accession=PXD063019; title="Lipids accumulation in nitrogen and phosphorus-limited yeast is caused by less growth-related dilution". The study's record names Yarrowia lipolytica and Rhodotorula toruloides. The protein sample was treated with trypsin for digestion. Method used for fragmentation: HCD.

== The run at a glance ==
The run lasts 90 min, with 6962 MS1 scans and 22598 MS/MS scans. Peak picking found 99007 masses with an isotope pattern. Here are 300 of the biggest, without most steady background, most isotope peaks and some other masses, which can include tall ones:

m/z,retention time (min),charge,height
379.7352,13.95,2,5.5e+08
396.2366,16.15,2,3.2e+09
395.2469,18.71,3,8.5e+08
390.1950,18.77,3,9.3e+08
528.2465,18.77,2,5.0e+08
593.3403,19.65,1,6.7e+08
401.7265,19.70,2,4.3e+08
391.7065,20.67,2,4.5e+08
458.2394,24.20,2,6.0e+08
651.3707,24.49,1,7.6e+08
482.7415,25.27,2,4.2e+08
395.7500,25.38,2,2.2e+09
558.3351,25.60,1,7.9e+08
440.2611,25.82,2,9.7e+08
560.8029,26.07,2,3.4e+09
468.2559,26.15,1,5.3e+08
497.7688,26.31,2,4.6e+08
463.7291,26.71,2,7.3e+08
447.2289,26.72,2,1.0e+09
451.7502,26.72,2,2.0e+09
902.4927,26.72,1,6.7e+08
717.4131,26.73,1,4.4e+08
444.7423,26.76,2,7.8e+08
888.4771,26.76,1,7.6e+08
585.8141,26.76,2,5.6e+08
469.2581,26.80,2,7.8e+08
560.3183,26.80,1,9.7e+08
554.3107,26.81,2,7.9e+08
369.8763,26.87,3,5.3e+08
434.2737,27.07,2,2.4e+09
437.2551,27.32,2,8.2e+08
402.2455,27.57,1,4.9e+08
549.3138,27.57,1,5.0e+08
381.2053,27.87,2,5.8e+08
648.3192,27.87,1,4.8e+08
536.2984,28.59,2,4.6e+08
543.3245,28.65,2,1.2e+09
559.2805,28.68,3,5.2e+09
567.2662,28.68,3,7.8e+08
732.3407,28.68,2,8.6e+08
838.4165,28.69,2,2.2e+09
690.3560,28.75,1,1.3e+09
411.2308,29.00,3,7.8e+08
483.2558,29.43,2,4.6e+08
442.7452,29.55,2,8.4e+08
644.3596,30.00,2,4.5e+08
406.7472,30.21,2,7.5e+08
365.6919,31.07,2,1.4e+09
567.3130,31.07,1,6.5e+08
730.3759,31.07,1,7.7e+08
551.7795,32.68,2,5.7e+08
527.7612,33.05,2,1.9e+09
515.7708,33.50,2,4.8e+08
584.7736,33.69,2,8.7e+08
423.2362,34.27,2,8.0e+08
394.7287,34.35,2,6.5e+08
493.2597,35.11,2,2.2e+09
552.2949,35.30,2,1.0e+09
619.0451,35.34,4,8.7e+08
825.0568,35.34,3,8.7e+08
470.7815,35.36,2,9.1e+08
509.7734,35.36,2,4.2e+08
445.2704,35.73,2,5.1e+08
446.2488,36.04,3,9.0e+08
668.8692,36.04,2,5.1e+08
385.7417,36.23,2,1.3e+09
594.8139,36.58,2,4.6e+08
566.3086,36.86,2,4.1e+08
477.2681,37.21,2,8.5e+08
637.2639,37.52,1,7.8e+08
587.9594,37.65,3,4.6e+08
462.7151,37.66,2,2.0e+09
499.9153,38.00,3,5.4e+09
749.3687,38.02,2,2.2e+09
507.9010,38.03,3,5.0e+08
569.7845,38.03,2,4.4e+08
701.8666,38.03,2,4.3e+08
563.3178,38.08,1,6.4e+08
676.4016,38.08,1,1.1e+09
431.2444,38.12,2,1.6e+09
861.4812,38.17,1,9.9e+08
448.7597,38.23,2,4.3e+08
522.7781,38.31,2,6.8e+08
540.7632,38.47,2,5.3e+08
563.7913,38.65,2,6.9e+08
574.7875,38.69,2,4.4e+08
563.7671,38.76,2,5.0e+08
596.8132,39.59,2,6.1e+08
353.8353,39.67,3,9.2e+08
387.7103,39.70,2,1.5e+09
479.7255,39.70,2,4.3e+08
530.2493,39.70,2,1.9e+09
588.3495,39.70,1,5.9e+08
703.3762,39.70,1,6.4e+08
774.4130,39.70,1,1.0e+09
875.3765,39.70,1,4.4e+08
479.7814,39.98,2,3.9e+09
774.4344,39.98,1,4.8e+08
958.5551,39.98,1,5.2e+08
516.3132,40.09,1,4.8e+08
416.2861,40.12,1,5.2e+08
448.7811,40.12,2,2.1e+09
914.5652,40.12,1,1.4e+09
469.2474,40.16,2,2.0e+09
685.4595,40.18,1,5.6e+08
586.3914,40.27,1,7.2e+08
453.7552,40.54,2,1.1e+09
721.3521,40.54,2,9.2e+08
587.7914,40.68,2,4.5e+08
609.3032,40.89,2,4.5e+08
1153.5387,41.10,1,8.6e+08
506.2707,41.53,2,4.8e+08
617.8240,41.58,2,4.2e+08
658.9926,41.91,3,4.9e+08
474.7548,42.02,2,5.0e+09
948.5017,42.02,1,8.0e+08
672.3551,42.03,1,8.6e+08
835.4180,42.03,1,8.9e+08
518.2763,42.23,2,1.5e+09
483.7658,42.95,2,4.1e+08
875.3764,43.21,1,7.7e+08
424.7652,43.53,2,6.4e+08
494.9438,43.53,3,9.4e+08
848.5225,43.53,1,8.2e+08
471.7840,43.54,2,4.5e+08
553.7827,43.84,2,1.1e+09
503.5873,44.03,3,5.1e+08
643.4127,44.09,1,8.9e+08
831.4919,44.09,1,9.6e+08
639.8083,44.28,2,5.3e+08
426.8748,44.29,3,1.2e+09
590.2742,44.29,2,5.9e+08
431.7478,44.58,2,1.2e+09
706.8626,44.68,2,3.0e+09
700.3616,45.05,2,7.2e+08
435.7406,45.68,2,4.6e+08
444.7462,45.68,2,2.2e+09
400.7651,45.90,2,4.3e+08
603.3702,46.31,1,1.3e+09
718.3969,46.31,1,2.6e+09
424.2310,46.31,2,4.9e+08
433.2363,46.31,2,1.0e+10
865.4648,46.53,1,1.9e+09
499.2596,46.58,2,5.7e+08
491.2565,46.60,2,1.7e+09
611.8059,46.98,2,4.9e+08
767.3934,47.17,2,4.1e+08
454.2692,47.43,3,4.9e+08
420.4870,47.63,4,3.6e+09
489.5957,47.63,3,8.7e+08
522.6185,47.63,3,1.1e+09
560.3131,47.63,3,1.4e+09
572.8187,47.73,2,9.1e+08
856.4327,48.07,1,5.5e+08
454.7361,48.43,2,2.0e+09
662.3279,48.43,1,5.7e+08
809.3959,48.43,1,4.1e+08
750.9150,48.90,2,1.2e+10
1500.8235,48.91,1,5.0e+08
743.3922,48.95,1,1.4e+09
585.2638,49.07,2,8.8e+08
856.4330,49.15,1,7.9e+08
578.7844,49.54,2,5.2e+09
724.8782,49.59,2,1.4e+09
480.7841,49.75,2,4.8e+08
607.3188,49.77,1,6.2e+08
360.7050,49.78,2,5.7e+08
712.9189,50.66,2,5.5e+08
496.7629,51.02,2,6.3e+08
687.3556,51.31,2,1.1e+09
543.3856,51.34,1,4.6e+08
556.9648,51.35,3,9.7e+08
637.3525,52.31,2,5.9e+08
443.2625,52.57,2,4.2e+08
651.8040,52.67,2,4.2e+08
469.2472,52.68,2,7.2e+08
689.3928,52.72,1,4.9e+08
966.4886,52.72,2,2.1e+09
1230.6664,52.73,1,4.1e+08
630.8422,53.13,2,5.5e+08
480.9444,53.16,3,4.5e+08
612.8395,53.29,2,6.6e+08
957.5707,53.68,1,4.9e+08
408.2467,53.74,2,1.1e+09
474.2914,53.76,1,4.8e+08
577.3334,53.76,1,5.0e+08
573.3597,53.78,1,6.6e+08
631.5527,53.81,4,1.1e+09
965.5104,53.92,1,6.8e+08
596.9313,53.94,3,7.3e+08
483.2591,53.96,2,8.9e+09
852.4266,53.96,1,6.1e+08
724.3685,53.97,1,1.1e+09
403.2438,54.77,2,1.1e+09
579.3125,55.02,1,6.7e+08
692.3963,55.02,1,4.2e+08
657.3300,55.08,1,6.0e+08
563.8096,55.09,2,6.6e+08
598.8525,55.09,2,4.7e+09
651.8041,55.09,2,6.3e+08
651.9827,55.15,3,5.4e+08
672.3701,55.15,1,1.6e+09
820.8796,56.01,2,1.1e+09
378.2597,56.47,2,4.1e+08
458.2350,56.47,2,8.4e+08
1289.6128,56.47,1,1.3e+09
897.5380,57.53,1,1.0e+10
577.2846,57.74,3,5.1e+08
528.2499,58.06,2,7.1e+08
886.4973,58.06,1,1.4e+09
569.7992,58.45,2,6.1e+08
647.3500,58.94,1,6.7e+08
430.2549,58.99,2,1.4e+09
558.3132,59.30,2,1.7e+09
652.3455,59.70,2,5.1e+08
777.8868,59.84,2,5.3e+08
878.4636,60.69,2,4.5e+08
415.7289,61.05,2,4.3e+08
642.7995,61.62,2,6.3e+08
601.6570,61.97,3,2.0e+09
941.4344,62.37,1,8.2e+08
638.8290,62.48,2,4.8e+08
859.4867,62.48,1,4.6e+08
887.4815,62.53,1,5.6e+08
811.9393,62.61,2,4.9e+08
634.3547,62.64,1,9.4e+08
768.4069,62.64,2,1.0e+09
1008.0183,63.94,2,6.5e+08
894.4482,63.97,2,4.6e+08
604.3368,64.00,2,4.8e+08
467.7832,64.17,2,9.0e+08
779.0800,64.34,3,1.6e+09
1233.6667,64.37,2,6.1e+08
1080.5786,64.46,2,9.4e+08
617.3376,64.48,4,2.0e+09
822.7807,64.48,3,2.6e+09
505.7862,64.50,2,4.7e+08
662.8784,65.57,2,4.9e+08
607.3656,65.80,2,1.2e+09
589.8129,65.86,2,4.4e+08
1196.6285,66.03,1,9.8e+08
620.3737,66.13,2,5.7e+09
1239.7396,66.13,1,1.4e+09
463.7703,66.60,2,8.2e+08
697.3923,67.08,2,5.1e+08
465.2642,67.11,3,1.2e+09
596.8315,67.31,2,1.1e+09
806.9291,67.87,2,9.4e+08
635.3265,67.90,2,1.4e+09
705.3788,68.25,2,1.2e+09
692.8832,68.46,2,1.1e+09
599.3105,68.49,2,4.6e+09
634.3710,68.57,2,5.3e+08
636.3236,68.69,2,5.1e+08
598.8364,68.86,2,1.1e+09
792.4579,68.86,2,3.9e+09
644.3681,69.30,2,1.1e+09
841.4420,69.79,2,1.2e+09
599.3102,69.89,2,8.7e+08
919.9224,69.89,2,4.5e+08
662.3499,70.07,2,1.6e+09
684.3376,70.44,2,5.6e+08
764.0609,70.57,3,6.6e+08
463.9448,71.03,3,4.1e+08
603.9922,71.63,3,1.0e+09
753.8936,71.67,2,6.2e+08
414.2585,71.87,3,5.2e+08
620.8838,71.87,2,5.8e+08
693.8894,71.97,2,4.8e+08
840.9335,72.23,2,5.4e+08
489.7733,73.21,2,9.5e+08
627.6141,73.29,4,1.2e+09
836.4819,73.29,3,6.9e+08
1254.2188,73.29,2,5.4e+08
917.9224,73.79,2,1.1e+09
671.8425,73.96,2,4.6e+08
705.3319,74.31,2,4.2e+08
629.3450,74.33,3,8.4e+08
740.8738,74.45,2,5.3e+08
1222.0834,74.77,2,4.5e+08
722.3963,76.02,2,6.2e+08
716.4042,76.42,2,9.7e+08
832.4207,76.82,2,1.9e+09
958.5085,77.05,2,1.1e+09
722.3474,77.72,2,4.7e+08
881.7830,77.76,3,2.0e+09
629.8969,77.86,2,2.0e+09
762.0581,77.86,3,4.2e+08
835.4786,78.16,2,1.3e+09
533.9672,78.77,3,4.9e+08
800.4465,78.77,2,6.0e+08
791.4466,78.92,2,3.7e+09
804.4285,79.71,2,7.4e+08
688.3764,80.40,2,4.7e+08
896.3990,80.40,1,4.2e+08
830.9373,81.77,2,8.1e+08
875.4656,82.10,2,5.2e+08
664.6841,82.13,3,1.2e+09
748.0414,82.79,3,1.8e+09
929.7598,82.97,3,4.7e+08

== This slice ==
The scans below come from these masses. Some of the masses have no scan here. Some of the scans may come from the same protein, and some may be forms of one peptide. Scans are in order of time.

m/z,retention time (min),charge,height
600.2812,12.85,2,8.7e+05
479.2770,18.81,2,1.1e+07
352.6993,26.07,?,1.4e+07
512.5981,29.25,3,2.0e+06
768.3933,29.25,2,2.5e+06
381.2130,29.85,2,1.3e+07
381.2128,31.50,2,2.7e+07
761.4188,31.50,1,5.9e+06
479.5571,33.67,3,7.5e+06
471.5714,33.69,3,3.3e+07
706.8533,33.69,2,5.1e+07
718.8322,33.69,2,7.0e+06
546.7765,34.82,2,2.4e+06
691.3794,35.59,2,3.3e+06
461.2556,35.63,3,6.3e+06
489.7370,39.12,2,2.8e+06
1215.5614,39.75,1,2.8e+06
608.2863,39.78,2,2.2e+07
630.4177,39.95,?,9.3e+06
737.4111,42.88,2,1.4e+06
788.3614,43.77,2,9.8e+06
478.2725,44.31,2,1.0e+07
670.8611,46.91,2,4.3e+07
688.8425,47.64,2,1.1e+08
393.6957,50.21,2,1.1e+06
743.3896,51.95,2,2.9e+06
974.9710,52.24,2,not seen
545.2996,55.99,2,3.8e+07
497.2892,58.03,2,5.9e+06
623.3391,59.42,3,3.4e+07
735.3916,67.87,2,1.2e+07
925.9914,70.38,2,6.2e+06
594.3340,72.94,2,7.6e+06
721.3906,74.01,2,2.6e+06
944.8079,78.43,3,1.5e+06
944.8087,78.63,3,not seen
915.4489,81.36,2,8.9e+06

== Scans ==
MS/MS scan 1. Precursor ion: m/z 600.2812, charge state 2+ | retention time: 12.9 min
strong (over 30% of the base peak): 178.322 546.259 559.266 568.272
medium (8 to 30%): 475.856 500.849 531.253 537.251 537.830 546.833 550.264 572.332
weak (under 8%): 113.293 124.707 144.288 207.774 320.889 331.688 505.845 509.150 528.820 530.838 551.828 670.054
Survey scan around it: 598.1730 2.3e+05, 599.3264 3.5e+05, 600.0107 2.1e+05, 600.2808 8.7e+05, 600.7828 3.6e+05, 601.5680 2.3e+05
Fragment matches: none made
Top candidate: no reliable match

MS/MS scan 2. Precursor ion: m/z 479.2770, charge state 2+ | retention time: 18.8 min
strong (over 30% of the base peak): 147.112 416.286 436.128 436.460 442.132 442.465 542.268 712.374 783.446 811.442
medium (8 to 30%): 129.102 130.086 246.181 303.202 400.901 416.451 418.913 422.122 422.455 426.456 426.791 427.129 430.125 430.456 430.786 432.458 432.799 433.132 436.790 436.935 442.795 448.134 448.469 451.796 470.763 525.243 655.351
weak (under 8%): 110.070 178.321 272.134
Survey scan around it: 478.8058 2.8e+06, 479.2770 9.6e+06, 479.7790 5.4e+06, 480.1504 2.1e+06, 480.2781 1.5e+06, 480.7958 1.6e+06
Fragment matches: 147.112 (y1); 246.181 (y2); 303.202 (y3); 416.286 (y4); 542.268 (b5); 655.351 (b6); 712.374 (b7); 811.442 (b8); 129.102 (y1-H2O); 130.086 (y1-NH3); 525.243 (b5-NH3); 783.446 (a8); 470.763 (p-NH3^2)
Top candidate: RQAADIGVK [99%]
Source protein: BY PROTMAP: gi|472587304|gb|EMS24803.1| G-patch and DUF1604 domain containing protein [Rhodosporidium toruloides NP11] gi|647401231|emb|CDR47326.1| RHTO0S14e02190g1_1 [Rhodosporidium toruloides] (FGENESH: predicted gene_2.591, A0A0K3CED7)

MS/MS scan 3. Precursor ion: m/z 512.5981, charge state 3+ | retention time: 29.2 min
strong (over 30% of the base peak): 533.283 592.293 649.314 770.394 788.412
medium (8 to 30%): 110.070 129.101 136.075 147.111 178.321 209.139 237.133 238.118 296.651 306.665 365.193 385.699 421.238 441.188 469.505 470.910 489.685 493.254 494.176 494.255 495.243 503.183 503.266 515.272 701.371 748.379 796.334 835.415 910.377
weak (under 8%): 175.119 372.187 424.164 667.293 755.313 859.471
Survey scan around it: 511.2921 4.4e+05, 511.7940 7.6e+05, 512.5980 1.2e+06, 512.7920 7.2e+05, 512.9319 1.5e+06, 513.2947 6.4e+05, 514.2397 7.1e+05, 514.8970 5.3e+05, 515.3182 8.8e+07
Fragment matches: 147.111 (y1); 495.243 (y5); 592.293 (y6); 296.651 (y6^2); 649.314 (y7); 748.379 (y8); 835.415 (y9); 533.283 (b5); 701.371 (b7); 788.412 (b8); 129.101 (y1-H2O); 493.254 (y11-H2O^2); 515.272 (b5-H2O); 306.665 (b6-H2O^2); 770.394 (b8-H2O); 385.699 (b8-H2O^2)
Top candidate: RAFGTPASVGPSSSSK [90%]
Source protein: Uncharacterized protein (FGENESH: predicted gene_5.58, A0A0K3CDI3)

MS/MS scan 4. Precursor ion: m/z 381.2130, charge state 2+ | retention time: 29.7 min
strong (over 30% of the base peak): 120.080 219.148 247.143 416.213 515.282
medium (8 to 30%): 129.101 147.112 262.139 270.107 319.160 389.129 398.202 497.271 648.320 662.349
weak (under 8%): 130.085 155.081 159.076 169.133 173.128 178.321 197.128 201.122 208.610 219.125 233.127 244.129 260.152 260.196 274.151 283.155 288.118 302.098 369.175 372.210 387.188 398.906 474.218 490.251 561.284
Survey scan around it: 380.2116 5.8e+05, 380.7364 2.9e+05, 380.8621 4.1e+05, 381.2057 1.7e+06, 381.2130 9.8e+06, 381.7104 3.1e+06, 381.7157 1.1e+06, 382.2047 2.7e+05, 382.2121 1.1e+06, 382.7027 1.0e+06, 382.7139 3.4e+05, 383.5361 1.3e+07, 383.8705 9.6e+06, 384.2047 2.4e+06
Fragment matches: 147.112 (y1); 262.139 (y2); 319.160 (y3); 416.213 (y4); 208.610 (y4^2); 515.282 (y5); 662.349 (y6); 247.143 (b2); 129.101 (y1-H2O); 130.085 (y1-NH3); 244.129 (y2-H2O); 398.202 (y4-H2O); 497.271 (y5-H2O); 219.148 (a2); 372.210 (p-H2O^2); 155.081 (internal-PG); 169.133 (internal-VP-CO); 197.128 (internal-VP); 270.107 (internal-PGD); 369.175 (internal-VPGD); 120.080 (immonium F)
Top candidate: VFVPGDK [99%]
Source protein: Proteasome subunit beta (FGENESH: predicted gene_5.109, A0A0K3CCR2)

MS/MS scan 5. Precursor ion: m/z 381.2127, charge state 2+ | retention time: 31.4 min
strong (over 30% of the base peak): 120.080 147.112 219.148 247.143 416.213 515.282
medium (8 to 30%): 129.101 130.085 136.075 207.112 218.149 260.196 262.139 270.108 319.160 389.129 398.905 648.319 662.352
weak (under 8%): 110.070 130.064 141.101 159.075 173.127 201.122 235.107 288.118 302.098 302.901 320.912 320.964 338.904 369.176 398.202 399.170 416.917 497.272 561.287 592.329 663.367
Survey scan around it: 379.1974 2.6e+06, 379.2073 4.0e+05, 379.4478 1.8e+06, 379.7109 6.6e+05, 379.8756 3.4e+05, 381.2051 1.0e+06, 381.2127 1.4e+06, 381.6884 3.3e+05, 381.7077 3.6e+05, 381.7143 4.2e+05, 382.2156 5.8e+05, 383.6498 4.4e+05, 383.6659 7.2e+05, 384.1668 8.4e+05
The same precursor as scan 4, but 2 min later. The peaks in common include scan 4's b2, y1, y2, y3, y4, y5 and y6.
Fragment matches: 147.112 (y1); 262.139 (y2); 319.160 (y3); 416.213 (y4); 515.282 (y5); 662.352 (y6); 247.143 (b2); 129.101 (y1-H2O); 130.085 (y1-NH3); 398.202 (y4-H2O); 497.272 (y5-H2O); 219.148 (a2); 270.108 (internal-PGD); 369.176 (internal-VPGD); 120.080 (immonium F)
Top candidate: VFVPGDK [99%]
Source protein: Proteasome subunit beta (FGENESH: predicted gene_5.109, A0A0K3CCR2)

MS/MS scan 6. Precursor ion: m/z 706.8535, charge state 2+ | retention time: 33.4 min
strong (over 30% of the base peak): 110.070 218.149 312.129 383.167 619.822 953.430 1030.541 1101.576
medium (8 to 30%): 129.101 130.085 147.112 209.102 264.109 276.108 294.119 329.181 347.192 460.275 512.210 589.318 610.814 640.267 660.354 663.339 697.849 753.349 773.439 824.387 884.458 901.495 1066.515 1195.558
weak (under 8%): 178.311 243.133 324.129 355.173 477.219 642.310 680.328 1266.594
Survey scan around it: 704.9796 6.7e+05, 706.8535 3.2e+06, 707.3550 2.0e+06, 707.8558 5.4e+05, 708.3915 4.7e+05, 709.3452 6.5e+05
Fragment matches: 147.112 (y1); 218.149 (y2); 347.192 (y3); 460.275 (y4); 589.318 (y5); 660.354 (y6); 773.439 (y7); 901.495 (y8); 1030.541 (y9); 1101.576 (y10); 619.822 (y11^2); 663.339 (y12^2); 312.129 (b3); 383.167 (b4); 512.210 (b5); 640.267 (b6); 753.349 (b7); 824.387 (b8); 953.430 (b9); 477.219 (b9^2); 1066.515 (b10); 1195.558 (b11); 1266.594 (b12); 129.101 (y1-H2O); 130.085 (y1-NH3); 329.181 (y3-H2O); 610.814 (y11-H2O^2); 294.119 (b3-H2O); 355.173 (a4); 697.849 (p-H2O^2); 209.102 (internal-HA); 243.133 (internal-EL); 110.070 (immonium H)
Top candidate: SSHAEQIAELEAK [99%]
Source protein: BY PROTMAP: gi|647401328|emb|CDR47500.1| RHTO0S14e04324g1_1 [Rhodosporidium toruloides] (FGENESH: predicted gene_2.675, A0A0K3CAS6)

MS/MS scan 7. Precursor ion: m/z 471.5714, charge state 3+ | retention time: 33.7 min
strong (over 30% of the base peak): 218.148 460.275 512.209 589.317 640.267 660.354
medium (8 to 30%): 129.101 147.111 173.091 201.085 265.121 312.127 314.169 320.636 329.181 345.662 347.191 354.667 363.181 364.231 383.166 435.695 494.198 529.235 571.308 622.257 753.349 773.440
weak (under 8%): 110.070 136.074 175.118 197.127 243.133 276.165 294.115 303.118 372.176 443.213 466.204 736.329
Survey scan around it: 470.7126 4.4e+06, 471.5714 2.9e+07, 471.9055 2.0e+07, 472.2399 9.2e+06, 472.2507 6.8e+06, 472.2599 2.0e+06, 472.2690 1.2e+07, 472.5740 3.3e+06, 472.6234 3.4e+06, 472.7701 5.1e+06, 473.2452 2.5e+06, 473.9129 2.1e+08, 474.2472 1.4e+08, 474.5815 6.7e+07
The same neutral mass as scan 6, in a different charge state and at about the same time. The peaks in common include scan 6's b7, y1, y2, y3, y4, y5, y6 and y7.
Fragment matches: 147.111 (y1); 218.148 (y2); 347.191 (y3); 460.275 (y4); 589.317 (y5); 660.354 (y6); 773.440 (y7); 312.127 (b3); 383.166 (b4); 512.209 (b5); 640.267 (b6); 320.636 (b6^2); 753.349 (b7); 129.101 (y1-H2O); 329.181 (y3-H2O); 571.308 (y5-H2O); 294.115 (b3-H2O); 494.198 (b5-H2O); 622.257 (b6-H2O); 736.329 (b7-NH3); 173.091 (internal-AE-CO); 201.085 (internal-AE); 243.133 (internal-EL); 314.169 (internal-IAE); 372.176 (internal-ELE); 443.213 (internal-AELE); 466.204 (internal-HAEQ); 110.070 (immonium H)
Top candidate: SSHAEQIAELEAK [99%]
Source protein: BY PROTMAP: gi|647401328|emb|CDR47500.1| RHTO0S14e04324g1_1 [Rhodosporidium toruloides] (FGENESH: predicted gene_2.675, A0A0K3CAS6)

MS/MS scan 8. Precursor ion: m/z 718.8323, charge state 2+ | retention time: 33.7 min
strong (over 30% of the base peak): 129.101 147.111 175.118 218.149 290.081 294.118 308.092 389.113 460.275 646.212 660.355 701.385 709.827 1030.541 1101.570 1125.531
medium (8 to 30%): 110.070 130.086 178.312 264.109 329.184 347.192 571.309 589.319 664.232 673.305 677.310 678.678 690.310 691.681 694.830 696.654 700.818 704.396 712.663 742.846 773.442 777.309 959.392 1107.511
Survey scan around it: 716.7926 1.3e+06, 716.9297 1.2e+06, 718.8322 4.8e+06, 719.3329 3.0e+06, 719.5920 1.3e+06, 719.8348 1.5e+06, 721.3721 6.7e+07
Against scan 6, the neutral mass is about 23.96 Da heavier. Recurring here: that scan's y1, y2, y3, y4, y5, y6 and y7. Shifted by that mass: scan 6's b6 to 664.232, b7 to 777.309, y10 to 1125.531.
Fragment matches: 147.111 (y1); 218.149 (y2); 347.192 (y3); 460.275 (y4); 589.319 (y5); 660.355 (y6); 773.442 (y7); 1125.531 (y10); 664.232 (b6); 777.309 (b7); 129.101 (y1-H2O); 130.086 (y1-NH3); 329.184 (y3-H2O); 571.309 (y5-H2O); 1107.511 (y10-H2O); 294.118 (b3-H2O); 646.212 (b6-H2O); 709.827 (p-H2O^2); 110.070 (immonium H)
Top candidate: SSHAEQIAELEAK with an aluminium ion in place of three protons (+23.958 Da); the site is not settled [90%]
Source protein: BY PROTMAP: gi|647401328|emb|CDR47500.1| RHTO0S14e04324g1_1 [Rhodosporidium toruloides] (FGENESH: predicted gene_2.675, A0A0K3CAS6)

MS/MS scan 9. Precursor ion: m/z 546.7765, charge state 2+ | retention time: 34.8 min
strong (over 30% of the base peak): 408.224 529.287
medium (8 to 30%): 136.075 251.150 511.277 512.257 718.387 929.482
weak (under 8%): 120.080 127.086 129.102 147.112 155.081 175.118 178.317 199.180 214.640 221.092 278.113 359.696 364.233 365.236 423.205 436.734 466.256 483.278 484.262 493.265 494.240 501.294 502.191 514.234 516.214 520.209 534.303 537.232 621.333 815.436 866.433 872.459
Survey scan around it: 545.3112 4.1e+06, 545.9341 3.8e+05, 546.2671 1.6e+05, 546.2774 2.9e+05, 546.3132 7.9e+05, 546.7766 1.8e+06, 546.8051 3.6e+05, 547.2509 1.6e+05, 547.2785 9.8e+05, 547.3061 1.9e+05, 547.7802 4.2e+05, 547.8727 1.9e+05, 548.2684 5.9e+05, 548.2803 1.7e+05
Fragment matches: 175.118 (y1); 534.303 (y4); 621.333 (y5); 718.387 (y6); 359.696 (y6^2); 815.436 (y7); 408.224 (y7^2); 872.459 (y8); 436.734 (y8^2); 929.482 (y9); 221.092 (b2); 278.113 (b3); 136.075 (immonium Y)
Top candidate: YGGPPSPVYR [99%]
Source protein: Uncharacterized protein (FGENESH: predicted gene_5.58, A0A0K3CDI3)

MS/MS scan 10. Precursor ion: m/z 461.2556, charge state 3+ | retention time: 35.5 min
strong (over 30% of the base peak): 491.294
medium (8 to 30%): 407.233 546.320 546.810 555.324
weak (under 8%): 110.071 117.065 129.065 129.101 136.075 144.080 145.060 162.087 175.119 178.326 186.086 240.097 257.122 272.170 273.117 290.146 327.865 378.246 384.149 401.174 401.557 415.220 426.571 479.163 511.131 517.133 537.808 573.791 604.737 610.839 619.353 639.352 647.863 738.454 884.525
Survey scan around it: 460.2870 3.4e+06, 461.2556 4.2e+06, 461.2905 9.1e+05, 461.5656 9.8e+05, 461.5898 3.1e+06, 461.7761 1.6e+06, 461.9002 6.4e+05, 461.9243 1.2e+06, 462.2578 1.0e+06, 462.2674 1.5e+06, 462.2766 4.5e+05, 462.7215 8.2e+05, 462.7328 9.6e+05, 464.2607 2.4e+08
Fragment matches: 175.119 (y1); 272.170 (y2); 378.246 (y6^2); 884.525 (y7); 491.294 (y8^2); 555.324 (y9^2); 619.353 (y10^2); 647.863 (y11^2); 145.060 (b2); 273.117 (b3); 401.174 (b4); 738.454 (y6-NH3); 546.320 (y9-H2O^2); 546.810 (y9-NH3^2); 610.839 (y10-NH3^2); 639.352 (y11-NH3^2); 384.149 (b4-NH3); 117.065 (a2); 186.086 (internal-GQ); 257.122 (internal-QQ)
Top candidate: SGQQPETLLRPR [99%]
Source protein: RHTO0S05e05732g1_1 (RHTO0S_05e05732g, A0A061B0V5)

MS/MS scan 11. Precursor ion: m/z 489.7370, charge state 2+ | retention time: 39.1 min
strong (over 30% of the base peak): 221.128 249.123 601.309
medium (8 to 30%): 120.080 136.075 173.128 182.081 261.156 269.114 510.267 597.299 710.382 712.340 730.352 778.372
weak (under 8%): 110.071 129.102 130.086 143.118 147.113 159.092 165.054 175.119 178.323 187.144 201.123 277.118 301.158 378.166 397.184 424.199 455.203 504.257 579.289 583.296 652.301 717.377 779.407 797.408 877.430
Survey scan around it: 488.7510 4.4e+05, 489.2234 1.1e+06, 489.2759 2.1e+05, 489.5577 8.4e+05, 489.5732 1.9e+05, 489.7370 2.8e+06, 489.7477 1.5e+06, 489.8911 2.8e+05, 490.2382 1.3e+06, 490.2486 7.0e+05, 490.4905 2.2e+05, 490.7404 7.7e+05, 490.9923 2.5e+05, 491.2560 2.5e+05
Fragment matches: 147.113 (y1); 261.156 (y2); 504.257 (y4); 601.309 (y5); 301.158 (y5^2); 730.352 (y6); 249.123 (b2); 378.166 (b3); 129.102 (y1-H2O); 130.086 (y1-NH3); 712.340 (y6-H2O); 221.128 (a2); 277.118 (internal-FE); 455.203 (internal-PGWN); 120.080 (immonium F); 159.092 (immonium W)
Top candidate: TFEPGWNK [99%]
Source protein: Proteasome subunit beta (FGENESH: predicted gene_5.109, A0A0K3CCR2)

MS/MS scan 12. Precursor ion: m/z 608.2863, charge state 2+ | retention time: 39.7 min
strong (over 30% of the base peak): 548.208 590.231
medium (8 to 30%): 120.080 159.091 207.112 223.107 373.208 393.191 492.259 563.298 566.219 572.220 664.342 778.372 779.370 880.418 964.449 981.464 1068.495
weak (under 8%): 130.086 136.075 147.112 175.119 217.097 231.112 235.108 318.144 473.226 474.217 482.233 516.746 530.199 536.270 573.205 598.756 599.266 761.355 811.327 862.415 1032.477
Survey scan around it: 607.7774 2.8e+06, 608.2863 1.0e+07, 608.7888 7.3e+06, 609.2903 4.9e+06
Fragment matches: 175.119 (y1); 393.191 (y3); 492.259 (y4); 563.298 (y5); 664.342 (y6); 779.370 (y7); 880.418 (y8); 981.464 (y9); 1068.495 (y10); 235.108 (b2); 761.355 (y7-H2O); 862.415 (y8-H2O); 482.233 (y9-H2O^2); 217.097 (b2-H2O); 318.144 (b3-H2O); 207.112 (a2); 120.080 (immonium F)
Top candidate: FSTTDTAVSMR [99%]
Source protein: Uncharacterized protein (AAT19DRAFT_14568, A0A2T0A877)

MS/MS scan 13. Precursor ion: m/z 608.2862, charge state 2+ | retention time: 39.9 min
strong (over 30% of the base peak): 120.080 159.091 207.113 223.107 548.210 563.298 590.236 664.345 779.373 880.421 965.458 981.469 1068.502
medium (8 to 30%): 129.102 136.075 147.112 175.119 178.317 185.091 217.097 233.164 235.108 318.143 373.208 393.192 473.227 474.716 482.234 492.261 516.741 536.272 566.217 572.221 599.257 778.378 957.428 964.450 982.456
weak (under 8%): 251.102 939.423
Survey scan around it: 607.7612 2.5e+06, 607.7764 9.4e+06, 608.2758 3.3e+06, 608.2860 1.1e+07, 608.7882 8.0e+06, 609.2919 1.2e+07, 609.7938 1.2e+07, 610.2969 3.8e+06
The same precursor as scan 12 and at about the same time. The peaks in common include scan 12's y3, y4, y5, y6, y7, y8, y9 and y10.
Fragment matches: 175.119 (y1); 393.192 (y3); 492.261 (y4); 563.298 (y5); 664.345 (y6); 779.373 (y7); 880.421 (y8); 981.469 (y9); 1068.502 (y10); 235.108 (b2); 964.450 (y9-NH3); 482.234 (y9-H2O^2); 217.097 (b2-H2O); 318.143 (b3-H2O); 207.113 (a2); 120.080 (immonium F)
Top candidate: FSTTDTAVSMR [99%]
Source protein: Uncharacterized protein (AAT19DRAFT_14568, A0A2T0A877)

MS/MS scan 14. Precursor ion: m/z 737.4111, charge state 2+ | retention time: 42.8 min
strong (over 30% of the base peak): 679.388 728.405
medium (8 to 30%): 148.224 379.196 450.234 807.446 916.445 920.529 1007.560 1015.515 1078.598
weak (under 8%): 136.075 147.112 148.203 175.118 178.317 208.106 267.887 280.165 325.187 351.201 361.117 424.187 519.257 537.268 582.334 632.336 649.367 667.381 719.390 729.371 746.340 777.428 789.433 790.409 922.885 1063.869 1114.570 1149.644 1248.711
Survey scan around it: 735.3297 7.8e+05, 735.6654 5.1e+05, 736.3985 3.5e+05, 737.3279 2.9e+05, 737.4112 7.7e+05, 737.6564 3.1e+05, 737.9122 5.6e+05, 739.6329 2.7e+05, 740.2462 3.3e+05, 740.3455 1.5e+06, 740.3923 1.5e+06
Fragment matches: 175.118 (y1); 582.334 (y6); 679.388 (y7); 807.446 (y8); 920.529 (y9); 1007.560 (y10); 1078.598 (y11); 1149.644 (y12); 1248.711 (y13); 325.187 (b3); 667.381 (b7); 208.106 (b2-H2O); 379.196 (b4-NH3); 450.234 (b5-NH3); 537.268 (b6-NH3); 649.367 (b7-H2O); 777.428 (b8-H2O); 728.405 (p-H2O^2)
Top candidate: QPVAASIQPPPAAAR [99%]
Source protein: a variant or close relative of CCR4-NOT transcriptional complex subunit CAF120 (Rt10032_c02g0962, A0A511KAB9)

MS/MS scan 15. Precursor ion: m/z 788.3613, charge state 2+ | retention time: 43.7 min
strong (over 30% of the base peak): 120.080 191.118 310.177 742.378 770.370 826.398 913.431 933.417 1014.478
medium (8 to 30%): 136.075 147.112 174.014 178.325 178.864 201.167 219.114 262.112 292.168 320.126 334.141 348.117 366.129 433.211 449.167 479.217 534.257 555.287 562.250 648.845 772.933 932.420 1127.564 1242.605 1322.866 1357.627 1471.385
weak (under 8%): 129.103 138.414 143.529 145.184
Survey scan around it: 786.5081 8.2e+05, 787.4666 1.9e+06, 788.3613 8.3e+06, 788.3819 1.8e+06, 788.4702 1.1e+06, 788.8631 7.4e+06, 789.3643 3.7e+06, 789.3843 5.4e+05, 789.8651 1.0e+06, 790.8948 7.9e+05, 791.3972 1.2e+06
Fragment matches: 147.112 (y1); 310.177 (y2); 555.287 (y5); 826.398 (y8); 913.431 (y9); 1014.478 (y10); 1127.564 (y11); 1242.605 (y12); 1357.627 (y13); 219.114 (b2); 334.141 (b3); 449.167 (b4); 562.250 (b5); 129.103 (y1-H2O); 292.168 (y2-H2O); 191.118 (a2); 534.257 (a5); 120.080 (immonium F); 136.075 (immonium Y)
Top candidate: FADDLTSPSSSSAYK [99%]
Source protein: R3H domain-containing protein (AAT19DRAFT_13681, A0A2T0ACB9)

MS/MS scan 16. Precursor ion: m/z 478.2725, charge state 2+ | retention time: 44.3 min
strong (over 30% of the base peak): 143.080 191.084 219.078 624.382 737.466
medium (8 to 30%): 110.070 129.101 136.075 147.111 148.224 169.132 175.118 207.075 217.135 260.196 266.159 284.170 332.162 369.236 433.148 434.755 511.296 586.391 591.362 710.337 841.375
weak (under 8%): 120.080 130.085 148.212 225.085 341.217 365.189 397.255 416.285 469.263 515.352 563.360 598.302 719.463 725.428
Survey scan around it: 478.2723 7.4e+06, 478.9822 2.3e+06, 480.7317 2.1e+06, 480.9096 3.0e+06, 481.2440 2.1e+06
Fragment matches: 147.111 (y1); 284.170 (y2); 397.255 (y3); 511.296 (y4); 624.382 (y5); 737.466 (y6); 369.236 (y6^2); 434.755 (y7^2); 219.078 (b2); 332.162 (b3); 129.101 (y1-H2O); 130.085 (y1-NH3); 266.159 (y2-H2O); 191.084 (a2); 469.263 (p-H2O^2); 341.217 (internal-LLN); 365.189 (internal-NLH); 110.070 (immonium H)
Top candidate: SMLLNLHK [99%]
Source protein: RHTO0S29e01200g1_1 (RHTO0S_29e01200g, A0A061BI74)

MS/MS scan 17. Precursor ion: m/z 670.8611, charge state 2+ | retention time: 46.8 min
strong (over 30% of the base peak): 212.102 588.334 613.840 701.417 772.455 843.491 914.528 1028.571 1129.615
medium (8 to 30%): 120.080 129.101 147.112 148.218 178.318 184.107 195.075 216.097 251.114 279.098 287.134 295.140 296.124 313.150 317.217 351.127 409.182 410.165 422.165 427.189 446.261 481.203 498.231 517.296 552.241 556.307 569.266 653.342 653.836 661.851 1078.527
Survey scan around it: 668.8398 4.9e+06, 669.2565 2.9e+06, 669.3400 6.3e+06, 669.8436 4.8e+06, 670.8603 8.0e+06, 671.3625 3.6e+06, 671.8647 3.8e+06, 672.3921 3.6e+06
Fragment matches: 147.112 (y1); 317.217 (y3); 446.261 (y4); 517.296 (y5); 588.334 (y6); 701.417 (y7); 772.455 (y8); 843.491 (y9); 914.528 (y10); 1028.571 (y11); 1129.615 (y12); 613.840 (y13^2); 212.102 (b2); 313.150 (b3); 427.189 (b4); 498.231 (b5); 569.266 (b6); 129.101 (y1-H2O); 556.307 (y12-H2O^2); 195.075 (b2-NH3); 295.140 (b3-H2O); 296.124 (b3-NH3); 409.182 (b4-H2O); 410.165 (b4-NH3); 481.203 (b5-NH3); 552.241 (b6-NH3); 184.107 (a2); 661.851 (p-H2O^2); 216.097 (internal-TN); 287.134 (internal-TNA)
Top candidate: NPTNAAALAAEGIK [99%]
Source protein: Beta-lactamase-like protein (FGENESH: predicted gene_2.3, A0A0K3C7Z1)

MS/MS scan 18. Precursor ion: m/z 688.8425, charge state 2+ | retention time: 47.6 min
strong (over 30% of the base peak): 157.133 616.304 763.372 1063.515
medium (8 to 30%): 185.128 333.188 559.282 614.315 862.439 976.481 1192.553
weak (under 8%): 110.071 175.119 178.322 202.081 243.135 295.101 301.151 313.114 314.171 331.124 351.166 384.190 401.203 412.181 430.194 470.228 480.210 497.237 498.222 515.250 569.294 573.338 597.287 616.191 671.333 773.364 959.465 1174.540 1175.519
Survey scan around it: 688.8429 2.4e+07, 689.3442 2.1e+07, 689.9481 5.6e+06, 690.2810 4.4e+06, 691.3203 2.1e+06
Fragment matches: 175.119 (y1); 333.188 (y3); 559.282 (y5); 616.304 (y6); 763.372 (y7); 862.439 (y8); 976.481 (y9); 1063.515 (y10); 1192.553 (y11); 185.128 (b2); 314.171 (b3); 401.203 (b4); 515.250 (b5); 614.315 (b6); 959.465 (y9-NH3); 1174.540 (y11-H2O); 497.237 (b5-H2O); 498.222 (b5-NH3); 597.287 (b6-NH3); 157.133 (a2); 202.081 (internal-SN); 243.135 (internal-LE); 301.151 (internal-SNV); 313.114 (internal-ESN-H2O); 331.124 (internal-ESN); 430.194 (internal-ESNV)
Top candidate: ALESNVFGPEGTR [99%]
Source protein: BY PROTMAP: gi|472583872|gb|EMS21488.1| MFS phosphate transporter [Rhodosporidium toruloides NP11] gi|647403642|emb|CDR49731.1| RHTO0S31e00342g1_1 [Rhodosporidium toruloides] (FGENESH: predicted gene_16.54, A0A0K3CR36)

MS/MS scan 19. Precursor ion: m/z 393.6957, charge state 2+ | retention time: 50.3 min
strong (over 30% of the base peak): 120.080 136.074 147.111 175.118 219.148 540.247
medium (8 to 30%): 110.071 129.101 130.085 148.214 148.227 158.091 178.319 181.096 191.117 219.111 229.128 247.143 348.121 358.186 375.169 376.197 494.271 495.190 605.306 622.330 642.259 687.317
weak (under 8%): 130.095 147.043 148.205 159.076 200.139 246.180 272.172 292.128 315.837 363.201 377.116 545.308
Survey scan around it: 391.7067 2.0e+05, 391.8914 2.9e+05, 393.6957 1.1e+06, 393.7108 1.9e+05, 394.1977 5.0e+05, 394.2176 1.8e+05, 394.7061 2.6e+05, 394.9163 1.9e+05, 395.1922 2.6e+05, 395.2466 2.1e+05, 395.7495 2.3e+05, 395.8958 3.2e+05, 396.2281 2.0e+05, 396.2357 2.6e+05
Fragment matches: none made
Top candidate: no peptide assigned

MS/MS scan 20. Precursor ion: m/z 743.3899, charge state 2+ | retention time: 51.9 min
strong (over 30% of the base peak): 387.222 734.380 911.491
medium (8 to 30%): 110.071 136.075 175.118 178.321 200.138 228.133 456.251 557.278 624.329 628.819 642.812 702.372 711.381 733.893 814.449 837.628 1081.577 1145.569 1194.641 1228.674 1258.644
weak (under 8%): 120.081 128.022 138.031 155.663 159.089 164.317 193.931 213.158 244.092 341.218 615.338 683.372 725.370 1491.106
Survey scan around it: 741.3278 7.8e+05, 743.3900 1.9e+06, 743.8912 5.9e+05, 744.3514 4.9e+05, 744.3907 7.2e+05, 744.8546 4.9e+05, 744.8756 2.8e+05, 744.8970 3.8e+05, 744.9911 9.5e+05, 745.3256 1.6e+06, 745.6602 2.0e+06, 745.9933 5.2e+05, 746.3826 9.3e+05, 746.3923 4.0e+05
Fragment matches: 175.118 (y1); 814.449 (y7); 911.491 (y8); 456.251 (y8^2); 1145.569 (y10); 1258.644 (y11); 228.133 (b2); 341.218 (b3); 1194.641 (y11-CH4SO); 557.278 (b5-H2O); 200.138 (a2); 734.380 (p-H2O^2); 213.158 (internal-VL)
Top candidate: QVLSM(+15.99)PPIINSDR [90%]
Source protein: phenylalanine--tRNA ligase (FGENESH: predicted gene_3.437, A0A0K3CC46)

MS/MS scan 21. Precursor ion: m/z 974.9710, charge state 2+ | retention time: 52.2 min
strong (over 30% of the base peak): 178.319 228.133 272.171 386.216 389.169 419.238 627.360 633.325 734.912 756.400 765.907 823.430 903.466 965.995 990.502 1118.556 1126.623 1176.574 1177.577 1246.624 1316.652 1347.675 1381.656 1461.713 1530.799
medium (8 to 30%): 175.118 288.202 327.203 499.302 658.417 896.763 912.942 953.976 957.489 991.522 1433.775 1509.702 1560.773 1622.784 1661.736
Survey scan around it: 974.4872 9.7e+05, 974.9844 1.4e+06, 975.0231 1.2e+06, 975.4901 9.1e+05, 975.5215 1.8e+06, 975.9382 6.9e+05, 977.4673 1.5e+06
Fragment matches: 175.118 (y1); 272.171 (y2); 386.216 (y3); 499.302 (y4); 627.360 (y5); 756.400 (y6); 903.466 (y7); 990.502 (y8); 1118.556 (y9); 1246.624 (y10); 1347.675 (y11); 1461.713 (y12); 1560.773 (y13); 389.169 (b4)
Top candidate: SSVDVNTQQSFEQLNPR [99%]
Source protein: RHTO0S29e01200g1_1 (RHTO0S_29e01200g, A0A061BI74)

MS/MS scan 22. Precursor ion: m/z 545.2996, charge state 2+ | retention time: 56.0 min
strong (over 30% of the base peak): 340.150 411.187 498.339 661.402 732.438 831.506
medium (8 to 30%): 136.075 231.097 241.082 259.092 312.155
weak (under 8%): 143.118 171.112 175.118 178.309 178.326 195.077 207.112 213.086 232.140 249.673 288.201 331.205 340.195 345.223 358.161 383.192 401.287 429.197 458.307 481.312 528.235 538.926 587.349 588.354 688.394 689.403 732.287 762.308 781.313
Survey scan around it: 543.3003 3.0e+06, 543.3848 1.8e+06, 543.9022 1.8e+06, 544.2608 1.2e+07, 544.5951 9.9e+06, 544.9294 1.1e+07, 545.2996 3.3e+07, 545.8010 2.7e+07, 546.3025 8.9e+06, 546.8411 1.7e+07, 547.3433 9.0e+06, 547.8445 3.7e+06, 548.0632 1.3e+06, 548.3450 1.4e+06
Fragment matches: 175.118 (y1); 288.201 (y2); 401.287 (y3); 498.339 (y4); 249.673 (y4^2); 661.402 (y5); 331.205 (y5^2); 732.438 (y6); 831.506 (y7); 259.092 (b2); 358.161 (b3); 429.197 (b4); 481.312 (y4-NH3); 241.082 (b2-H2O); 340.150 (b3-H2O); 411.187 (b4-H2O); 231.097 (a2); 143.118 (internal-VA-CO); 171.112 (internal-VA); 136.075 (immonium Y)
Top candidate: EEVAYPILR [99%]
Source protein: Dolichyl-diphosphooligosaccharide--protein glycosyltransferase subunit STT3 (Rt10032_c03g1559, A0A511KB34)
Likely also present: EDRDYTYTELLGR/3 at m/z 544.26, with 232.140 (y2); 345.223 (y3); 458.307 (y4); 587.349 (y5); 688.394 (y6)

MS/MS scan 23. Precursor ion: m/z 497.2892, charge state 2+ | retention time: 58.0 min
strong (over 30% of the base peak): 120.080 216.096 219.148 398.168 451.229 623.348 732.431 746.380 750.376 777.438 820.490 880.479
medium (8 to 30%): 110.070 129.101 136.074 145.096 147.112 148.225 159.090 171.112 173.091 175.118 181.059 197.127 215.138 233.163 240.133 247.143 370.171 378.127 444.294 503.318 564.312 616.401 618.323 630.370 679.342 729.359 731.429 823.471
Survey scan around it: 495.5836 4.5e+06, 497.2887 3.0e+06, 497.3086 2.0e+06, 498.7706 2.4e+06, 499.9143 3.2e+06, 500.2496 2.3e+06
Fragment matches: 623.348 (y6); 823.471 (y8); 880.479 (y9); 171.112 (b2); 240.133 (b3-H2O); 110.070 (immonium H)
Top candidate: IGSLGILHPS [55%]; alternatively ATGFLGTVVK with an M+1 precursor [5%]
Source protein: phenylalanine--tRNA ligase (FGENESH: predicted gene_3.437, A0A0K3CC46), if the peptide is right

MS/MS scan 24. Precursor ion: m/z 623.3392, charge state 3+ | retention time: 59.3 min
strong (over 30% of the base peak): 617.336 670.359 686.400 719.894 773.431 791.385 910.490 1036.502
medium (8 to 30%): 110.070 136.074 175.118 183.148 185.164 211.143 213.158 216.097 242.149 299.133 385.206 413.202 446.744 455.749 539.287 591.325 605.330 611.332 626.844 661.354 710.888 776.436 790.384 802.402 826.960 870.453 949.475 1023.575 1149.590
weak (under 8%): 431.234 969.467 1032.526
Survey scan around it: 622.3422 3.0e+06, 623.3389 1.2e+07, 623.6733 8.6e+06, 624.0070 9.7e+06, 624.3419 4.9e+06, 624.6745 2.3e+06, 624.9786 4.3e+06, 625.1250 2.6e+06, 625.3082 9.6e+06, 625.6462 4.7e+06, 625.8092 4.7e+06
Fragment matches: 175.118 (y1); 686.400 (y6); 773.431 (y7); 910.490 (y8); 455.749 (y8^2); 1023.575 (y9); 591.325 (y11^2); 626.844 (y12^2); 670.359 (y13^2); 719.894 (y14^2); 776.436 (y15^2); 826.960 (y16^2); 216.097 (b2); 446.744 (y8-H2O^2); 661.354 (y13-H2O^2); 710.888 (y14-H2O^2); 299.133 (b3-H2O); 413.202 (b4-NH3); 539.287 (b11-H2O^2); 617.336 (p-H2O^3); 185.164 (internal-IV-CO); 213.158 (internal-IV); 110.070 (immonium H)
Top candidate: QSTIVSAGTIHSPAVLMR [99%]
Source protein: Long-chain-alcohol oxidase (FGENESH: predicted gene_12.167, A0A0K3CSI3)

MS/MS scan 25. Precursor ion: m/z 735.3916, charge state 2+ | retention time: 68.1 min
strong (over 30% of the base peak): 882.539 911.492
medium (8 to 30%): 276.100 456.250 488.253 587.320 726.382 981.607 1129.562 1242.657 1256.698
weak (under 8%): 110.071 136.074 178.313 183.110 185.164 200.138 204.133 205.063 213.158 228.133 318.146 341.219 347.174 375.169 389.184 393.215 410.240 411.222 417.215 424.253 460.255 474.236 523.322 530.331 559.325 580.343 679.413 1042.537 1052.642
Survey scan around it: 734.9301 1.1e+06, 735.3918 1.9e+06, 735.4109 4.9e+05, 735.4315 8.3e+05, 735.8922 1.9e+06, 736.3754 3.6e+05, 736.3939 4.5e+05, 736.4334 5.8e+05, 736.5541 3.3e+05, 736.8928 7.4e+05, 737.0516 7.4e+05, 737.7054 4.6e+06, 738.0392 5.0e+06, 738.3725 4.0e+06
Compared with scan 20, this peptide measures about 16.00 Da lighter. The peaks in common include that scan's b2, b3, y8 and y8^2. Shifted by that mass: scan 20's y10 to 1129.562, y11 to 1242.657.
Fragment matches: 911.492 (y8); 456.250 (y8^2); 1042.537 (y9); 1129.562 (y10); 1242.657 (y11); 228.133 (b2); 341.219 (b3); 410.240 (b4-H2O); 411.222 (b4-NH3); 200.138 (a2); 726.382 (p-H2O^2)
Top candidate: QVLSMPPIINSDR [90%]
Source protein: phenylalanine--tRNA ligase (FGENESH: predicted gene_3.437, A0A0K3CC46)

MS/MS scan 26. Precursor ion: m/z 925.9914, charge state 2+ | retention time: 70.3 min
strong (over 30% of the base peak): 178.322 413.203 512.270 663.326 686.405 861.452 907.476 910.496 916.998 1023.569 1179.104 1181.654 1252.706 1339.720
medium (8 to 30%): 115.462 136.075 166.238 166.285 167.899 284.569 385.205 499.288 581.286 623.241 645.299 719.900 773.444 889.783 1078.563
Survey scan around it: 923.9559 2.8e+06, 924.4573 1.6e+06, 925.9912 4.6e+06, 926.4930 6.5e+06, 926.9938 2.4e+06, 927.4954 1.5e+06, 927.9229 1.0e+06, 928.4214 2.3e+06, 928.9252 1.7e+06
Compared with scan 24, this peptide measures about 17.03 Da lighter. The peaks in common include scan 24's y6, y7, y8, y9 and y14^2.
Fragment matches: 686.405 (y6); 773.444 (y7); 910.496 (y8); 1023.569 (y9); 1181.654 (y11); 1252.706 (y12); 1339.720 (y13); 719.900 (y14^2); 413.203 (b4); 512.270 (b5); 1078.563 (b11); 581.286 (b6-H2O); 916.998 (p-H2O^2)
Top candidate: (-17.03)-QSTIVSAGTIHSPAVLMR [90%]
Source protein: Long-chain-alcohol oxidase (FGENESH: predicted gene_12.167, A0A0K3CSI3)

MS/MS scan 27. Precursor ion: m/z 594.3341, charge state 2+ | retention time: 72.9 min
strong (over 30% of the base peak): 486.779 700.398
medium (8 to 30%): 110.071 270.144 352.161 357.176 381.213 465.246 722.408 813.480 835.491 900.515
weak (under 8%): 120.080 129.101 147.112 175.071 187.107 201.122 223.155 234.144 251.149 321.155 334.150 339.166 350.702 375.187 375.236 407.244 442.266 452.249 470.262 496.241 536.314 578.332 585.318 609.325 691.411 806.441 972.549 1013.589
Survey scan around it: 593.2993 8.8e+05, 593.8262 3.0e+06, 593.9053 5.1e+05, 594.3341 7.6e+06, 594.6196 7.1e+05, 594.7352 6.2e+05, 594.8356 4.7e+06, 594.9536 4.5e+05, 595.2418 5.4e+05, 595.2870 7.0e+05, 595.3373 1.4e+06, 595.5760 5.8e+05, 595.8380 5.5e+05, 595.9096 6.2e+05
Fragment matches: none made
Top candidate: none found
Seems to contain ions of: DVHILLDFSK/2 at m/z 593.83, with 147.112 (y1); 234.144 (y2); 352.161 (b3); 381.213 (y3); 465.246 (b4); 496.241 (y4); 578.332 (b5); 609.325 (y5); 691.411 (b6); 722.408 (y6); 806.441 (b7); 835.491 (y7); 972.549 (y8)

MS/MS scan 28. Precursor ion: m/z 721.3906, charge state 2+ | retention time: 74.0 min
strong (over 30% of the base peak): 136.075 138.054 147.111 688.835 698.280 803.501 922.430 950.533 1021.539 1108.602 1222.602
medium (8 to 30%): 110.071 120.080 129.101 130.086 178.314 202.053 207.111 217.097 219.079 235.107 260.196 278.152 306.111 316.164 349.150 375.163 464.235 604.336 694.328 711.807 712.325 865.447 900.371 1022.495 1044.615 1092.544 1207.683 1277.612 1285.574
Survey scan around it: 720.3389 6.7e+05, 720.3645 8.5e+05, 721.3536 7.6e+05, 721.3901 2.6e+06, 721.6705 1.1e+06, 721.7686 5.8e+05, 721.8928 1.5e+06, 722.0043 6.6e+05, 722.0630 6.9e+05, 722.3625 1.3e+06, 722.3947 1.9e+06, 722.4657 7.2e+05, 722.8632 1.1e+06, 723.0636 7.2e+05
Fragment matches: 147.111 (y1); 260.196 (y2); 803.501 (y7); 950.533 (y8); 1108.602 (y10); 1207.683 (y11); 604.336 (y11^2); 235.107 (b2); 129.101 (y1-H2O); 130.086 (y1-NH3); 217.097 (b2-H2O); 316.164 (b3-H2O); 207.111 (a2); 306.111 (internal-SAM(+15.99)); 120.080 (immonium F)
Top candidate: FSVSAM(+15.99)PTFVVLK [99%]
Source protein: BY PROTMAP: gi|472588598|gb|EMS26070.1| thioredoxin family protein [Rhodosporidium toruloides NP11] gi|647396387|emb|CDR38528.1| RHTO0S03e10506g1_1 [Rhodosporidium toruloides] (FGENESH: predicted gene_1.435, A0A0K3C4L5)

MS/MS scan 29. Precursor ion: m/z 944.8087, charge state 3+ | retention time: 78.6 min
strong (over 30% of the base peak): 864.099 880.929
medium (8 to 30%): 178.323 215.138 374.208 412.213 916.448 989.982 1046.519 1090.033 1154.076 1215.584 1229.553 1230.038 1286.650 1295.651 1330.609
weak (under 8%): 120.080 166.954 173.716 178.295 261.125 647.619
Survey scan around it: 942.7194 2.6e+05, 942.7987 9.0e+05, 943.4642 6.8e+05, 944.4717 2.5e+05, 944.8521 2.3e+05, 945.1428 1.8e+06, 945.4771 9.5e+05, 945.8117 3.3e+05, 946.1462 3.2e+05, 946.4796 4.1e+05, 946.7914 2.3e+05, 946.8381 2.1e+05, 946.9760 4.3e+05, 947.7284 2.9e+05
Fragment matches: 1215.584 (y13); 1330.609 (y14); 880.929 (y18^2); 916.448 (y19^2); 989.982 (y20^2); 1046.519 (y21^2); 1090.033 (y22^2); 1154.076 (y23^2); 1295.651 (y26^2); 864.099 (y26^3); 1286.650 (y26-H2O^2); 215.138 (a2); 120.080 (immonium F)
Top candidate: EIPSVQSLFAPPHVN(+0.98)GADVSSAPSTPAR [85%]
Source protein: R3H domain-containing protein (AAT19DRAFT_13681, A0A2T0ACB9)

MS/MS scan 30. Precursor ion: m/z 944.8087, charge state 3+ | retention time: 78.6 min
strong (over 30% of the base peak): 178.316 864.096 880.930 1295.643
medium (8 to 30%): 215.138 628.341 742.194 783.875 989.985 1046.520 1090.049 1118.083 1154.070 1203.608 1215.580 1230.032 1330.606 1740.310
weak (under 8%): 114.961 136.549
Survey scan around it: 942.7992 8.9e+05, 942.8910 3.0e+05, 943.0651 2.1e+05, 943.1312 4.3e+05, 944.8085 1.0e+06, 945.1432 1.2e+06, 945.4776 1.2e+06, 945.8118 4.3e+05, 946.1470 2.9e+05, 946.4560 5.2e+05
Same precursor as scan 29 and at about the same time. The peaks in common include scan 29's y14, y18^2, y20^2, y21^2, y22^2, y23^2, y26^2 and y26^3.
Fragment matches: 628.341 (y6); 1215.580 (y13); 1330.606 (y14); 783.875 (y16^2); 880.930 (y18^2); 989.985 (y20^2); 1046.520 (y21^2); 1090.049 (y22^2); 1154.070 (y23^2); 1203.608 (y24^2); 1295.643 (y26^2); 864.096 (y26^3); 215.138 (a2)
Top candidate: EIPSVQSLFAPPHVN(+0.98)GADVSSAPSTPAR [85%]
Source protein: R3H domain-containing protein (AAT19DRAFT_13681, A0A2T0ACB9)

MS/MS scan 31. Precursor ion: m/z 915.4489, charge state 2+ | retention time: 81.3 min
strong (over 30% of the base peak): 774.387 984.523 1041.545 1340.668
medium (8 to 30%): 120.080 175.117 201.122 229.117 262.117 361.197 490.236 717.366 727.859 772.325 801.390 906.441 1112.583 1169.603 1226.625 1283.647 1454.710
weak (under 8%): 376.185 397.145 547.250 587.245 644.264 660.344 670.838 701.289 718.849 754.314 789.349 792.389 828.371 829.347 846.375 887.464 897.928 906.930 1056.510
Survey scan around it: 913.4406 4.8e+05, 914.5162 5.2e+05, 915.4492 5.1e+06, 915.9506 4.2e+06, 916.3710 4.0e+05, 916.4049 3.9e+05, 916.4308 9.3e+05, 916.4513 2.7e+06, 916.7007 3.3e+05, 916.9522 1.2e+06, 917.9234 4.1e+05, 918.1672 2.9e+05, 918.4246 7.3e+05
Fragment matches: 175.117 (y1); 361.197 (y2); 660.344 (y5); 717.366 (y6); 774.387 (y7); 887.464 (y8); 984.523 (y9); 1041.545 (y10); 1112.583 (y11); 1169.603 (y12); 1226.625 (y13); 1283.647 (y14); 670.838 (y15^2); 1454.710 (y16); 727.859 (y16^2); 801.390 (y17^2); 229.117 (b2); 376.185 (b3); 547.250 (b5); 789.349 (b9); 846.375 (b10); 1056.510 (b12); 1340.668 (b16); 718.849 (y16-H2O^2); 792.389 (y17-H2O^2); 587.245 (b6-NH3); 644.264 (b7-NH3); 701.289 (b8-NH3); 772.325 (b9-NH3); 829.347 (b10-NH3); 201.122 (a2); 906.441 (p-H2O^2); 906.930 (p-NH3^2); 262.117 (internal-FN); 120.080 (immonium F)
Top candidate: DLFNGGGGAGPIGGGLEWR [99%]
Source protein: R3H domain-containing protein (AAT19DRAFT_13681, A0A2T0ACB9)

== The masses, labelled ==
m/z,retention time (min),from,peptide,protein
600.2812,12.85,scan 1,unknown,-
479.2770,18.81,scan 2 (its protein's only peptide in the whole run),RQAADIGVK,BY PROTMAP: gi|472587304|gb|EMS24803.1| G-patch and DUF1604 domain containing protein [Rhodosporidium toruloides NP11] gi|647401231|emb|CDR47326.1| RHTO0S14e02190g1_1 [Rhodosporidium toruloides] (A0A0K3CED7) (rests on one peptide)
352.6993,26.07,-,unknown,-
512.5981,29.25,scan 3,RAFGTPASVGPSSSSK,Uncharacterized protein (A0A0K3CDI3)
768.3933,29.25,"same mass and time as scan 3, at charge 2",RAFGTPASVGPSSSSK,Uncharacterized protein (A0A0K3CDI3)
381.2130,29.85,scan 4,VFVPGDK,Proteasome subunit beta (A0A0K3CCR2)
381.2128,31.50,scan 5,VFVPGDK,Proteasome subunit beta (A0A0K3CCR2)
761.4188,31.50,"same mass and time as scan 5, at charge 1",VFVPGDK,Proteasome subunit beta (A0A0K3CCR2)
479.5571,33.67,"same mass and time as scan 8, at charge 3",SSHAEQIAELEAK with an aluminium ion in place of three protons (+23.958 Da) (unlocalised),BY PROTMAP: gi|647401328|emb|CDR47500.1| RHTO0S14e04324g1_1 [Rhodosporidium toruloides] (A0A0K3CAS6)
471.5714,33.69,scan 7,SSHAEQIAELEAK,BY PROTMAP: gi|647401328|emb|CDR47500.1| RHTO0S14e04324g1_1 [Rhodosporidium toruloides] (A0A0K3CAS6)
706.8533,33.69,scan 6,SSHAEQIAELEAK,BY PROTMAP: gi|647401328|emb|CDR47500.1| RHTO0S14e04324g1_1 [Rhodosporidium toruloides] (A0A0K3CAS6)
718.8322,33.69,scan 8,SSHAEQIAELEAK + an aluminium ion in place of three protons (+23.958 Da) (site open),BY PROTMAP: gi|647401328|emb|CDR47500.1| RHTO0S14e04324g1_1 [Rhodosporidium toruloides] (A0A0K3CAS6)
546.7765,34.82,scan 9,YGGPPSPVYR,Uncharacterized protein (A0A0K3CDI3)
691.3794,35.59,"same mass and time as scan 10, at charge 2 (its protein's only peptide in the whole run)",SGQQPETLLRPR,RHTO0S05e05732g1_1 (A0A061B0V5) (rests on one peptide)
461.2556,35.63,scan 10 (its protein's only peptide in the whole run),SGQQPETLLRPR,RHTO0S05e05732g1_1 (A0A061B0V5) (rests on one peptide)
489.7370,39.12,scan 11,TFEPGWNK,Proteasome subunit beta (A0A0K3CCR2)
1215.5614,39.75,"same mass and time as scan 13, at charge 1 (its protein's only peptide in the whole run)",FSTTDTAVSMR,Uncharacterized protein (A0A2T0A877) (rests on one peptide)
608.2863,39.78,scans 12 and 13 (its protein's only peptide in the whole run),FSTTDTAVSMR,Uncharacterized protein (A0A2T0A877) (rests on one peptide)
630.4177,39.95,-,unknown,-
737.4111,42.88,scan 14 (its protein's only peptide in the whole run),QPVAASIQPPPAAAR,a variant or close relative of CCR4-NOT transcriptional complex subunit CAF120 (A0A511KAB9) (rests on one peptide)
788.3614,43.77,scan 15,FADDLTSPSSSSAYK,R3H domain-containing protein (A0A2T0ACB9)
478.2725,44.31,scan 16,SMLLNLHK,RHTO0S29e01200g1_1 (A0A061BI74)
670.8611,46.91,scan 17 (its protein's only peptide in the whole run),NPTNAAALAAEGIK,Beta-lactamase-like protein (A0A0K3C7Z1) (rests on one peptide)
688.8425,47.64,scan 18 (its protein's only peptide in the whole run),ALESNVFGPEGTR,BY PROTMAP: gi|472583872|gb|EMS21488.1| MFS phosphate transporter [Rhodosporidium toruloides NP11] gi|647403642|emb|CDR49731.1| RHTO0S31e00342g1_1 [Rhodosporidium toruloides] (A0A0K3CR36) (rests on one peptide)
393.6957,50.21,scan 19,unknown,-
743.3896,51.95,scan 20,QVLSM(+15.99)PPIINSDR,phenylalanine--tRNA ligase (A0A0K3CC46)
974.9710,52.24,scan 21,SSVDVNTQQSFEQLNPR,RHTO0S29e01200g1_1 (A0A061BI74)
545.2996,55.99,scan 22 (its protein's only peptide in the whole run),EEVAYPILR,Dolichyl-diphosphooligosaccharide--protein glycosyltransferase subunit STT3 (A0A511KB34) (rests on one peptide)
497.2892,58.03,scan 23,IGSLGILHPS (uncertain),"phenylalanine--tRNA ligase (A0A0K3CC46), if the peptide is right"
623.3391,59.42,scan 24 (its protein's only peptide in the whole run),QSTIVSAGTIHSPAVLMR,Long-chain-alcohol oxidase (A0A0K3CSI3) (rests on one peptide)
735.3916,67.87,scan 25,QVLSMPPIINSDR,phenylalanine--tRNA ligase (A0A0K3CC46)
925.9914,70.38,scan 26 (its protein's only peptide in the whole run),(-17.03)-QSTIVSAGTIHSPAVLMR,Long-chain-alcohol oxidase (A0A0K3CSI3) (rests on one peptide)
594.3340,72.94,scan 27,unknown,-
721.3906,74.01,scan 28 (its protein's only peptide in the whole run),FSVSAM(+15.99)PTFVVLK,BY PROTMAP: gi|472588598|gb|EMS26070.1| thioredoxin family protein [Rhodosporidium toruloides NP11] gi|647396387|emb|CDR38528.1| RHTO0S03e10506g1_1 [Rhodosporidium toruloides] (A0A0K3C4L5) (rests on one peptide)
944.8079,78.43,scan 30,EIPSVQSLFAPPHVN(+0.98)GADVSSAPSTPAR,R3H domain-containing protein (A0A2T0ACB9)
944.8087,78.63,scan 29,EIPSVQSLFAPPHVN(+0.98)GADVSSAPSTPAR,R3H domain-containing protein (A0A2T0ACB9)
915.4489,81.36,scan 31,DLFNGGGGAGPIGGGLEWR,R3H domain-containing protein (A0A2T0ACB9)

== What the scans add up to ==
- Scans 3 and 9: 2 peptides of Uncharacterized protein (FGENESH: predicted gene_5.58, A0A0K3CDI3). These scans cover residues 111-120 and 1609-1624 of its 1955 residues.
- Scans 4, 5 and 11: 2 peptides of Proteasome subunit beta (FGENESH: predicted gene_5.109, A0A0K3CCR2). These scans cover residues 165-172 and 210-216 of its 225 residues.
- Scans 15, 29, 30 and 31: 3 peptides of R3H domain-containing protein (AAT19DRAFT_13681, A0A2T0ACB9). These scans cover residues 712-726, 759-786 and 792-810 of its 813 residues.
- Scans 16 and 21: 2 peptides of RHTO0S29e01200g1_1 (RHTO0S_29e01200g, A0A061BI74). These scans cover residues 127-143 and 219-226 of its 313 residues.